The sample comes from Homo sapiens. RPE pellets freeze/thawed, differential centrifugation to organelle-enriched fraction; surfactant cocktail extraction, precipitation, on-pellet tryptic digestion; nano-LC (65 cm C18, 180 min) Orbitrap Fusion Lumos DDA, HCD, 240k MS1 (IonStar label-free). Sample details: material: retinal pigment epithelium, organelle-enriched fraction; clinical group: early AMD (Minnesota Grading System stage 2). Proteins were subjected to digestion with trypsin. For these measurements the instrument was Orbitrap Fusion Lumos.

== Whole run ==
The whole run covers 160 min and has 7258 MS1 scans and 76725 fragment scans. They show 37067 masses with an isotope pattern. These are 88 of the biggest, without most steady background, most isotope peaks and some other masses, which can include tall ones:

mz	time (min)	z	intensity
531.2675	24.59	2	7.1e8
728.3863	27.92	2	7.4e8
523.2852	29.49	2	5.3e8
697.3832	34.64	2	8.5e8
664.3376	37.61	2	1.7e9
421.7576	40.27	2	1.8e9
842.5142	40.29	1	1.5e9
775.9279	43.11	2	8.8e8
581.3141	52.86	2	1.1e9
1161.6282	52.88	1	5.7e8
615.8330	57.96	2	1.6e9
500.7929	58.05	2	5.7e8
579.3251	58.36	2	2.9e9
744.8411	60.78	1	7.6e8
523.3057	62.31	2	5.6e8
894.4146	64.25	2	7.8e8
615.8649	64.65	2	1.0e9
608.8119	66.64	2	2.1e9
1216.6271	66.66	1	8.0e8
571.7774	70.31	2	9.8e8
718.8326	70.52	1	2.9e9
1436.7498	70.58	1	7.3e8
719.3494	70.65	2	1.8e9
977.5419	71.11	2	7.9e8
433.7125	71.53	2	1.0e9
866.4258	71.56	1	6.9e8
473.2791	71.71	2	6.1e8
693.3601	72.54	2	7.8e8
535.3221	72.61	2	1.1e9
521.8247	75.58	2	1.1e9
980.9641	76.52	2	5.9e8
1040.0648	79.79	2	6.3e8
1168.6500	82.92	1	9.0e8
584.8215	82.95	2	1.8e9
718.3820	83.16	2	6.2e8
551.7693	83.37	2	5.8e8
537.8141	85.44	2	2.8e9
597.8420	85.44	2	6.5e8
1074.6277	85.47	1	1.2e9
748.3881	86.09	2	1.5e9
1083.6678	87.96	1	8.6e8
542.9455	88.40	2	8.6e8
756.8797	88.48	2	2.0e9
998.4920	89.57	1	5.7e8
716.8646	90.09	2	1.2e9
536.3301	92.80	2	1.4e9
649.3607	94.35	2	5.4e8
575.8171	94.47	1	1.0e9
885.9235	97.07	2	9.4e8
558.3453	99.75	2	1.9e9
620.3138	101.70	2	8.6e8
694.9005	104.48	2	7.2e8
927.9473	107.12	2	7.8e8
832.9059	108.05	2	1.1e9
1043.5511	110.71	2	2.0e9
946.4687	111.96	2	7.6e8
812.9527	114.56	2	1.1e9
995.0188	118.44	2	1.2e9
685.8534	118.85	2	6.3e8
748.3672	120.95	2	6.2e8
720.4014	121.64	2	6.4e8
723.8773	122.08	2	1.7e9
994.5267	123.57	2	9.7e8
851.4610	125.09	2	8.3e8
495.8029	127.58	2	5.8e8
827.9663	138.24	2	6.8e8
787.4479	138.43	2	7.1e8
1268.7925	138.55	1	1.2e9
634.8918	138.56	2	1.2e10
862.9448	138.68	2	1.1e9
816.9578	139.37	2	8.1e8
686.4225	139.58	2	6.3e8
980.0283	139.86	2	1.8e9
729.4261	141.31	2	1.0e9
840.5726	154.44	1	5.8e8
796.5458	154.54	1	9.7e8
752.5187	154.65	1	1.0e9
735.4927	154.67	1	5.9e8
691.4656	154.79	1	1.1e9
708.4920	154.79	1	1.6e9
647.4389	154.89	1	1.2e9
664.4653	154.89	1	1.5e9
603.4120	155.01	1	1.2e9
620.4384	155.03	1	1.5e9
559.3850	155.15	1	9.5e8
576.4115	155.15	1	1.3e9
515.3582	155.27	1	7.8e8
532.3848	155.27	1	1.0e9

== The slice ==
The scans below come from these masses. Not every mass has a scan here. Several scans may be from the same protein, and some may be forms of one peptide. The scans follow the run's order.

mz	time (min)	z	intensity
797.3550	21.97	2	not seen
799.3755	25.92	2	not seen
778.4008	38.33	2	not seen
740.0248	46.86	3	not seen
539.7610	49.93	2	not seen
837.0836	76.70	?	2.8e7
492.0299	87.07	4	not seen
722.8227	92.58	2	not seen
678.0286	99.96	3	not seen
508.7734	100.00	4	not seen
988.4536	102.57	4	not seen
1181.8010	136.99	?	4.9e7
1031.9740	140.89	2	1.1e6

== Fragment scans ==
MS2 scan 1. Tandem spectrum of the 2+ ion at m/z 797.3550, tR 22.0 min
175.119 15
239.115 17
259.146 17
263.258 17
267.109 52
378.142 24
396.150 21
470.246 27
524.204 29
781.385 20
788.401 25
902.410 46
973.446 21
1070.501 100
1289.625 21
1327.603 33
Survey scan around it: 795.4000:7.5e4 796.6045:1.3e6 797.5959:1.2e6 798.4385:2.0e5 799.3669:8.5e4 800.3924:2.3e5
Best candidate: HEEQPAPGYDTHGR
Estimated confidence: firm, 99%
Not ruled out: none close
What each peak is:
175.119 15 y1
239.115 17 a2
259.146 17 ?
263.258 17 ?
267.109 52 b2
378.142 24 b3-H2O
396.150 21 b3
470.246 27 y4
524.204 29 b4
781.385 20 ?
788.401 25 ?
902.410 46 y8
973.446 21 y9
1070.501 100 y10
1289.625 21 ?
1327.603 33 y12

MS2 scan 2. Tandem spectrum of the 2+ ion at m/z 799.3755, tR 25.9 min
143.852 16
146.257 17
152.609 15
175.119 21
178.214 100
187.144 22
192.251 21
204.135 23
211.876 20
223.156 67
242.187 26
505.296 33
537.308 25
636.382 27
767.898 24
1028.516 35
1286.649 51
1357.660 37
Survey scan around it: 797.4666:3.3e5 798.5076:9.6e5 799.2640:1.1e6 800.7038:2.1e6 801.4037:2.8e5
Best candidate: no peptide assigned

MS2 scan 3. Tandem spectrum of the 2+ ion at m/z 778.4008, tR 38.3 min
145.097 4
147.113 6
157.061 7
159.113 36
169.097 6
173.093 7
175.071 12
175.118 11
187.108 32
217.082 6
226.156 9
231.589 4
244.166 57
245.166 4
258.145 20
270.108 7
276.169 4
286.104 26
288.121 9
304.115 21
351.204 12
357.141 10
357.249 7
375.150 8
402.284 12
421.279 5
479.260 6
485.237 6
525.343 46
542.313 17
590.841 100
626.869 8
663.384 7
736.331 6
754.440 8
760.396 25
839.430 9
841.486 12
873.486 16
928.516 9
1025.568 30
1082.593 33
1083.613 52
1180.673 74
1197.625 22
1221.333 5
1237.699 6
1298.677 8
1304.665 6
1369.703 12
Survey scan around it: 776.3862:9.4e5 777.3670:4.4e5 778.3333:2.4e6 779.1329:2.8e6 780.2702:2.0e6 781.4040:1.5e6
Best candidate: SVATDGPSSTQPALPK
Estimated confidence: firm, 99%
Not ruled out: none close
What each peak is:
145.097 4 ?
147.113 6 y1
157.061 7 ?
159.113 36 a2
169.097 6 b2-H2O
173.093 7 ?
175.071 12 ?
175.118 11 ?
187.108 32 b2
217.082 6 ?
226.156 9 y2-H2O
231.589 4 ?
244.166 57 y2
245.166 4 ?
258.145 20 b3
270.108 7 int DGP
276.169 4 ?
286.104 26 ?
288.121 9 int ATD
304.115 21 ?
351.204 12 ?
357.141 10 int DGPS
357.249 7 y3
375.150 8 ?
402.284 12 ?
421.279 5 ?
479.260 6 ?
485.237 6 ?
525.343 46 y5
542.313 17 ?
590.841 100 ?
626.869 8 ?
663.384 7 ?
736.331 6 ?
754.440 8 y7
760.396 25 ?
839.430 9 ?
841.486 12 y8
873.486 16 ?
928.516 9 y9
1025.568 30 y10
1082.593 33 y11
1083.613 52 ?
1180.673 74 ?
1197.625 22 y12
1221.333 5 ?
1237.699 6 ?
1298.677 8 y13
1304.665 6 ?
1369.703 12 y14

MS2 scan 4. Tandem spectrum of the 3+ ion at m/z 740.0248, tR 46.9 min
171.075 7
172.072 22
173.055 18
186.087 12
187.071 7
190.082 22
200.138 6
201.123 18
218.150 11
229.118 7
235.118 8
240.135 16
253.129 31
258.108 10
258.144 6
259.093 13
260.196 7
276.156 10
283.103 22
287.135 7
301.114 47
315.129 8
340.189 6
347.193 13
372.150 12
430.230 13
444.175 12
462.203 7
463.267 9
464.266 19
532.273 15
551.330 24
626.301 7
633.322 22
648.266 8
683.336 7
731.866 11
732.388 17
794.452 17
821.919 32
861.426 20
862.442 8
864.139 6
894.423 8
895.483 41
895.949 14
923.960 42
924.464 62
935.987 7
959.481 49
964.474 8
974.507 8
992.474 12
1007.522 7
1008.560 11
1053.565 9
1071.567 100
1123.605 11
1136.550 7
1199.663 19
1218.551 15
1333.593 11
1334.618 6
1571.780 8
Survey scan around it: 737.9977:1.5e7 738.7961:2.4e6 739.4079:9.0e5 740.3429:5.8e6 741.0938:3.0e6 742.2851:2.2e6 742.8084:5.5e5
Best candidate: DGQAGFGEQEKPLEVTGQAEK
Estimated confidence: firm, 99%
Not ruled out: none close
What each peak is:
171.075 7 ?
172.072 22 ?
173.055 18 b2
186.087 12 int GQ
187.071 7 int GE
190.082 22 ?
200.138 6 ?
201.123 18 int VT
218.150 11 ?
229.118 7 int EV
235.118 8 ?
240.135 16 ?
253.129 31 ?
258.108 10 int EQ
258.144 6 y2-H2O
259.093 13 ?
260.196 7 ?
276.156 10 y2
283.103 22 b3-H2O
287.135 7 int TGQ
301.114 47 b3
315.129 8 int GEQ
340.189 6 int PLE
347.193 13 y3
372.150 12 b4
430.230 13 ?
444.175 12 int GEQE
462.203 7 ?
463.267 9 ?
464.266 19 ?
532.273 15 y5
551.330 24 ?
626.301 7 ?
633.322 22 y6
648.266 8 ?
683.336 7 ?
731.866 11 ?
732.388 17 y7
794.452 17 ?
821.919 32 y15 2+
861.426 20 y8
862.442 8 ?
864.139 6 ?
894.423 8 ?
895.483 41 ?
895.949 14 ?
923.960 42 y17 2+
924.464 62 y17 2+ isotope
935.987 7 ?
959.481 49 y18 2+
964.474 8 ?
974.507 8 y9
992.474 12 ?
1007.522 7 ?
1008.560 11 ?
1053.565 9 y10-H2O
1071.567 100 y10
1123.605 11 ?
1136.550 7 ?
1199.663 19 y11
1218.551 15 ?
1333.593 11 ?
1334.618 6 ?
1571.780 8 ?

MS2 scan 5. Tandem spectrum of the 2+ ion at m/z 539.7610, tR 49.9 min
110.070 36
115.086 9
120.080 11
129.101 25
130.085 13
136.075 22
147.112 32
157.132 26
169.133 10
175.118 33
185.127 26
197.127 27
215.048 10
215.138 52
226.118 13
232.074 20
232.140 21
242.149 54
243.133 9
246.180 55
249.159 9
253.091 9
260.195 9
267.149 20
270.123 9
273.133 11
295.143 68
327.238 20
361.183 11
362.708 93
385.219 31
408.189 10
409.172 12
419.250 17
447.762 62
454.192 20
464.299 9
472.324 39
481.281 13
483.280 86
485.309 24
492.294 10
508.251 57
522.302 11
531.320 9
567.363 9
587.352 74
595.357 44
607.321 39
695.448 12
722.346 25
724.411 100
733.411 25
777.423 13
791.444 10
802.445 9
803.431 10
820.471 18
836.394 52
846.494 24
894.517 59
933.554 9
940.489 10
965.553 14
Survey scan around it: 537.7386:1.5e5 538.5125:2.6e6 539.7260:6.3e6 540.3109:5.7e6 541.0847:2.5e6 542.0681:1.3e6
Best candidate: EINDVFEGR
Estimated confidence: firm, 99%
Not ruled out: none close
What each peak is:
110.070 36 ?
115.086 9 ?
120.080 11 imm. F
129.101 25 ?
130.085 13 ?
136.075 22 ?
147.112 32 ?
157.132 26 ?
169.133 10 ?
175.118 33 y1
185.127 26 ?
197.127 27 ?
215.048 10 ?
215.138 52 a2
226.118 13 ?
232.074 20 ?
232.140 21 y2
242.149 54 ?
243.133 9 b2
246.180 55 ?
249.159 9 ?
253.091 9 ?
260.195 9 ?
267.149 20 ?
270.123 9 ?
273.133 11 ?
295.143 68 ?
327.238 20 ?
361.183 11 y3
362.708 93 ?
385.219 31 ?
408.189 10 ?
409.172 12 ?
419.250 17 ?
447.762 62 ?
454.192 20 b4-H2O
464.299 9 ?
472.324 39 ?
481.281 13 ?
483.280 86 ?
485.309 24 ?
492.294 10 ?
508.251 57 y4
522.302 11 ?
531.320 9 ?
567.363 9 ?
587.352 74 ?
595.357 44 ?
607.321 39 y5
695.448 12 ?
722.346 25 y6
724.411 100 ?
733.411 25 ?
777.423 13 ?
791.444 10 ?
802.445 9 ?
803.431 10 ?
820.471 18 ?
836.394 52 y7
846.494 24 ?
894.517 59 ?
933.554 9 ?
940.489 10 ?
965.553 14 ?
Probably co-isolated: LAGLHDAILR, charge 2, m/z 539.82; its peaks: 185.127: b2 | 242.149: b3 | 472.324: y4 | 492.294: b5 | 587.352: y5 | 724.411: y6 | 791.444: b8 | 894.517: y8 | 965.553: y9

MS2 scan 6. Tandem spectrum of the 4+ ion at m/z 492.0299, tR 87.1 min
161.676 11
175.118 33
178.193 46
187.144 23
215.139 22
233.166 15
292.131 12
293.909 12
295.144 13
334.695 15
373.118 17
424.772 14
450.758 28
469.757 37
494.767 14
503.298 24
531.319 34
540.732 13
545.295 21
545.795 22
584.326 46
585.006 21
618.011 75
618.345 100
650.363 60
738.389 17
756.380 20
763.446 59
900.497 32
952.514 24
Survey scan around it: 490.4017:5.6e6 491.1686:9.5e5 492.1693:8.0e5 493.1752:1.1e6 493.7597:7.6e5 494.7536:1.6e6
Best candidate: LTLRPDQQLHIFNTLR
Estimated confidence: firm, 99%
Not ruled out: none close
What each peak is:
161.676 11 ?
175.118 33 y1
178.193 46 ?
187.144 23 a2
215.139 22 b2
233.166 15 ?
292.131 12 ?
293.909 12 ?
295.144 13 ?
334.695 15 ?
373.118 17 ?
424.772 14 ?
450.758 28 y7 2+
469.757 37 ?
494.767 14 ?
503.298 24 y4
531.319 34 ?
540.732 13 ?
545.295 21 ?
545.795 22 ?
584.326 46 y14 3+
585.006 21 ?
618.011 75 y15 3+
618.345 100 y15 3+ isotope
650.363 60 y5
738.389 17 ?
756.380 20 ?
763.446 59 y6
900.497 32 y7
952.514 24 b8

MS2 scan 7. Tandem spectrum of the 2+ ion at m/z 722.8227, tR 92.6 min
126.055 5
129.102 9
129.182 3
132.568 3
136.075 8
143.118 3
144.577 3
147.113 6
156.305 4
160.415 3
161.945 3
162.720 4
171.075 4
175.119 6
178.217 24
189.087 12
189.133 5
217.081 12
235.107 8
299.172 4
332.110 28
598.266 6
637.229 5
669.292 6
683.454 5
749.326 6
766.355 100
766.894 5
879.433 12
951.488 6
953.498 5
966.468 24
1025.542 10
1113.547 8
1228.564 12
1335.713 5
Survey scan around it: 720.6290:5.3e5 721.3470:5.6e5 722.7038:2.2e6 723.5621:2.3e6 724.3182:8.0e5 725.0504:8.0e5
Best candidate: not identified

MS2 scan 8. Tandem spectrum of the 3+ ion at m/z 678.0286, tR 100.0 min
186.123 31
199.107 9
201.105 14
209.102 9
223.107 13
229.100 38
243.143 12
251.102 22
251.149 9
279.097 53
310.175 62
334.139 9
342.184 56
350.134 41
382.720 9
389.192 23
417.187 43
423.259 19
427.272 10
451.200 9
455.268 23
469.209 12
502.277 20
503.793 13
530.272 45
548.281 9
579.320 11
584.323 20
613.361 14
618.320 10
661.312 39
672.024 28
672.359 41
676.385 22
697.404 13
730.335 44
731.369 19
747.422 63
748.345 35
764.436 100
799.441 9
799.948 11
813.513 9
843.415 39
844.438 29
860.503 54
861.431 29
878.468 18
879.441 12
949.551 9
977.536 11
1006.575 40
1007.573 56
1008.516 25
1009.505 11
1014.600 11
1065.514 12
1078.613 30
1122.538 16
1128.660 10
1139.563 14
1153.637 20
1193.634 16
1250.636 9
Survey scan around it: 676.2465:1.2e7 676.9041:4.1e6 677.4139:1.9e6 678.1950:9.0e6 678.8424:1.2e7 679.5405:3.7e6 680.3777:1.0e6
Best candidate: EPAHLMSLFGGKPMIIYK
Estimated confidence: good, 90%
Not ruled out: none close
What each peak is:
186.123 31 int GK
199.107 9 a2
201.105 14 int PM-CO
209.102 9 int AH
223.107 13 ?
229.100 38 int PM
243.143 12 int GGK
251.102 22 ?
251.149 9 int HL
279.097 53 ?
310.175 62 y2
334.139 9 ?
342.184 56 int PMI
350.134 41 ?
382.720 9 y6 2+
389.192 23 ?
417.187 43 b4-H2O
423.259 19 y3
427.272 10 ?
451.200 9 ?
455.268 23 int PMII
469.209 12 ?
502.277 20 ?
503.793 13 y9 2+
530.272 45 b5-H2O
548.281 9 b5
579.320 11 ?
584.323 20 ?
613.361 14 ?
618.320 10 ?
661.312 39 b6-H2O
672.024 28 precursor-H2O 3+
672.359 41 precursor-NH3 3+
676.385 22 ?
697.404 13 ?
730.335 44 ?
731.369 19 ?
747.422 63 ?
748.345 35 b7-H2O
764.436 100 y6
799.441 9 y14 2+
799.948 11 y14 2+ isotope
813.513 9 ?
843.415 39 ?
844.438 29 ?
860.503 54 ?
861.431 29 b8-H2O
878.468 18 ?
879.441 12 b8
949.551 9 y8
977.536 11 ?
1006.575 40 y9
1007.573 56 ?
1008.516 25 ?
1009.505 11 ?
1014.600 11 ?
1065.514 12 b10-H2O
1078.613 30 ?
1122.538 16 b11-H2O
1128.660 10 ?
1139.563 14 ?
1153.637 20 y10
1193.634 16 ?
1250.636 9 b12-H2O

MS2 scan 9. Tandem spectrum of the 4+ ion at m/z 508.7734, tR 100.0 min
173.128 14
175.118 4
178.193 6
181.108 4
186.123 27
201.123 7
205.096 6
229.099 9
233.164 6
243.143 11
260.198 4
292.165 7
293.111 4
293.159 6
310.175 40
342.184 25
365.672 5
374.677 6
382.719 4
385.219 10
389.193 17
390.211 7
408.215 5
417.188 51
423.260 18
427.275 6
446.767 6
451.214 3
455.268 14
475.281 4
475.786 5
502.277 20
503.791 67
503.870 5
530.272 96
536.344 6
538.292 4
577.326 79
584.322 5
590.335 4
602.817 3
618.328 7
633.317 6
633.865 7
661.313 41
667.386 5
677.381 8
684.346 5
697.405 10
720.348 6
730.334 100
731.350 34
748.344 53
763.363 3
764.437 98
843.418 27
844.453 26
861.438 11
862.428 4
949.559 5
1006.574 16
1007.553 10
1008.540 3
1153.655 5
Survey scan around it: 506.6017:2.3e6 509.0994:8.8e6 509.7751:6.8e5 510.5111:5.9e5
Same neutral mass as scan 8, in a different charge state and at about the same time. The peaks in common include that scan's y2, y3, y6, y6 2+, y8, y9 and y9 2+.
Best candidate: EPAHLMSLFGGKPMIIYK
Estimated confidence: firm, 99%
Not ruled out: none close
What each peak is:
173.128 14 int SL-CO
175.118 4 ?
178.193 6 ?
181.108 4 ?
186.123 27 int GK
201.123 7 int SL
205.096 6 int FG
229.099 9 int PM
233.164 6 ?
243.143 11 int GGK
260.198 4 ?
292.165 7 y2-H2O
293.111 4 ?
293.159 6 ?
310.175 40 y2
342.184 25 int PMI
365.672 5 ?
374.677 6 b7-H2O 2+
382.719 4 y6 2+
385.219 10 y10 3+
389.193 17 ?
390.211 7 int FGGK
408.215 5 ?
417.188 51 b4-H2O
423.260 18 y3
427.275 6 ?
446.767 6 y7 2+
451.214 3 ?
455.268 14 int PMII
475.281 4 y8 2+
475.786 5 ?
502.277 20 ?
503.791 67 y9 2+
503.870 5 ?
530.272 96 b5-H2O
536.344 6 y4
538.292 4 ?
577.326 79 y10 2+
584.322 5 ?
590.335 4 ?
602.817 3 ?
618.328 7 int PMIIY
633.317 6 ?
633.865 7 y11 2+
661.313 41 b6-H2O
667.386 5 y5
677.381 8 y12 2+
684.346 5 ?
697.405 10 ?
720.348 6 ?
730.334 100 ?
731.350 34 ?
748.344 53 b7-H2O
763.363 3 ?
764.437 98 y6
843.418 27 ?
844.453 26 ?
861.438 11 ?
862.428 4 ?
949.559 5 y8
1006.574 16 y9
1007.553 10 ?
1008.540 3 ?
1153.655 5 ?

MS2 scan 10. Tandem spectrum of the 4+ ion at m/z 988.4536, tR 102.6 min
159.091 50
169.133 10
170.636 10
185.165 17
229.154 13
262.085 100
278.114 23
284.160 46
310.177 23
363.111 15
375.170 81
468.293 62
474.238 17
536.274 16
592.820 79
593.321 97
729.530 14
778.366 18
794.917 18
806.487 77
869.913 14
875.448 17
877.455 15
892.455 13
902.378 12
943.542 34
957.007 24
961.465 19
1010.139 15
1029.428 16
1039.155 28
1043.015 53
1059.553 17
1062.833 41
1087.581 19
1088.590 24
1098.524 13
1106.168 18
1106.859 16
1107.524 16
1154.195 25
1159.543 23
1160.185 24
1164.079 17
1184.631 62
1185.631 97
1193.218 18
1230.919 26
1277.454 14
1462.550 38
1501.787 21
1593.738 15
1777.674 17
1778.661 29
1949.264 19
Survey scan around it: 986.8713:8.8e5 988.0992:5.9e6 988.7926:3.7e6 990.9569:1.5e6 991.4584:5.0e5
Best candidate: TC(cam)LVC(cam)MASFC(cam)QEHLQ(deam)PHFDSPAFQDHPLQPPVR
Estimated confidence: tentative, 50%
Not ruled out: TC(cam)LVC(cam)MASFC(cam)QEHLQPHFDSPAFQDHPLQPPVR at M+1 (speculative, 35%)
The 1 Da shift has two readings: isotope or deamidation.
What each peak is (first sequence):
159.091 50 ?
169.133 10 ?
170.636 10 ?
185.165 17 ?
229.154 13 ?
262.085 100 b2
278.114 23 ?
284.160 46 ?
310.177 23 ?
363.111 15 ?
375.170 81 b3
468.293 62 y4
474.238 17 b4
536.274 16 ?
592.820 79 ?
593.321 97 ?
729.530 14 ?
778.366 18 ?
794.917 18 y14 2+
806.487 77 y7
869.913 14 ?
875.448 17 ?
877.455 15 ?
892.455 13 ?
902.378 12 ?
943.542 34 y8
957.007 24 ?
961.465 19 ?
1010.139 15 y25 3+
1029.428 16 ?
1039.155 28 y26 3+
1043.015 53 y18 2+
1059.553 17 ?
1062.833 41 y27 3+
1087.581 19 ?
1088.590 24 ?
1098.524 13 y19-H2O 2+
1106.168 18 ?
1106.859 16 ?
1107.524 16 y19 2+
1154.195 25 ?
1159.543 23 ?
1160.185 24 ?
1164.079 17 y20 2+
1184.631 62 ?
1185.631 97 ?
1193.218 18 ?
1230.919 26 ?
1277.454 14 ?
1462.550 38 ?
1501.787 21 y13
1593.738 15 y27 2+
1777.674 17 ?
1778.661 29 ?
1949.264 19 ?

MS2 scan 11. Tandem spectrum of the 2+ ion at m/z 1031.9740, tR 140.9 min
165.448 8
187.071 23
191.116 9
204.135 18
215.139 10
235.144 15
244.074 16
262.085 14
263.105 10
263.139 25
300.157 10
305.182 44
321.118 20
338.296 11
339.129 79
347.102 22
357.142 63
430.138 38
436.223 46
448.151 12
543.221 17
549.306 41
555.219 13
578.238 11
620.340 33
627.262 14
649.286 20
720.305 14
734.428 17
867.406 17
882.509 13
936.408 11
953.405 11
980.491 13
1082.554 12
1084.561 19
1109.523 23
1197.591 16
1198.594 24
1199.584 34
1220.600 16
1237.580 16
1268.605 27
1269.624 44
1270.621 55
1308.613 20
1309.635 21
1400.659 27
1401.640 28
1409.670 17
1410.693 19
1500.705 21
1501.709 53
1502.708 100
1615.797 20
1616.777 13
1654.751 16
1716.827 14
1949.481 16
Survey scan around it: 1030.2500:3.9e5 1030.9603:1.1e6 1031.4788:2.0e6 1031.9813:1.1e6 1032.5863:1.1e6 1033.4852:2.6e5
Best candidate: VYFDETAQEIVDEFAMR
Estimated confidence: good, 90%
Not ruled out: none close
What each peak is:
165.448 8 ?
187.071 23 ?
191.116 9 ?
204.135 18 ?
215.139 10 ?
235.144 15 a2
244.074 16 ?
262.085 14 ?
263.105 10 ?
263.139 25 b2
300.157 10 ?
305.182 44 ?
321.118 20 ?
338.296 11 ?
339.129 79 ?
347.102 22 ?
357.142 63 ?
430.138 38 ?
436.223 46 ?
448.151 12 ?
543.221 17 ?
549.306 41 ?
555.219 13 ?
578.238 11 ?
620.340 33 ?
627.262 14 ?
649.286 20 ?
720.305 14 ?
734.428 17 ?
867.406 17 y7
882.509 13 ?
936.408 11 b8-H2O
953.405 11 ?
980.491 13 y8
1082.554 12 ?
1084.561 19 ?
1109.523 23 y9
1197.591 16 ?
1198.594 24 ?
1199.584 34 ?
1220.600 16 ?
1237.580 16 y10
1268.605 27 ?
1269.624 44 ?
1270.621 55 ?
1308.613 20 y11
1309.635 21 ?
1400.659 27 ?
1401.640 28 ?
1409.670 17 y12
1410.693 19 ?
1500.705 21 ?
1501.709 53 ?
1502.708 100 ?
1615.797 20 ?
1616.777 13 ?
1654.751 16 ?
1716.827 14 ?
1949.481 16 ?
Probably co-isolated: ADC(cam)TITMADSDFLALMTGK, charge 2, m/z 1030.97; its peaks: 187.071: b2 | 204.135: y2 | 305.182: y3 | 347.102: b3 | 436.223: y4 | 448.151: b4 | 549.306: y5 | 620.340: y6 | 1082.554: y10 | 1500.705: y14

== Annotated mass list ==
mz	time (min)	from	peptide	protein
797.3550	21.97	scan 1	HEEQPAPGYDTHGR	TJP1
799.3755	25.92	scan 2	unlabelled	-
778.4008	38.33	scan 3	SVATDGPSSTQPALPK	NDUFS7
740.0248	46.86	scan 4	DGQAGFGEQEKPLEVTGQAEK	UNC13B
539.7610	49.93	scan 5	EINDVFEGR	CTNNAL1
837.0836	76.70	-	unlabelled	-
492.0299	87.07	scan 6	LTLRPDQQLHIFNTLR	CDS2
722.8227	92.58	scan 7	unlabelled	-
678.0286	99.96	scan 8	EPAHLMSLFGGKPMIIYK	GSN
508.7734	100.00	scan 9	EPAHLMSLFGGKPMIIYK	GSN
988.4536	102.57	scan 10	TC(cam)LVC(cam)MASFC(cam)QEHLQ(deam)PHFDSPAFQDHPLQPPVR (uncertain)	TRIM25
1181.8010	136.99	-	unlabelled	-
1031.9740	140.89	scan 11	VYFDETAQEIVDEFAMR	UNC13B

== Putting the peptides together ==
- Scans 4 and 11: 2 peptides of Protein unc-13 homolog B (UNC13B, O14795). These scans cover residues 305-325 and 776-792 of its 1591 residues.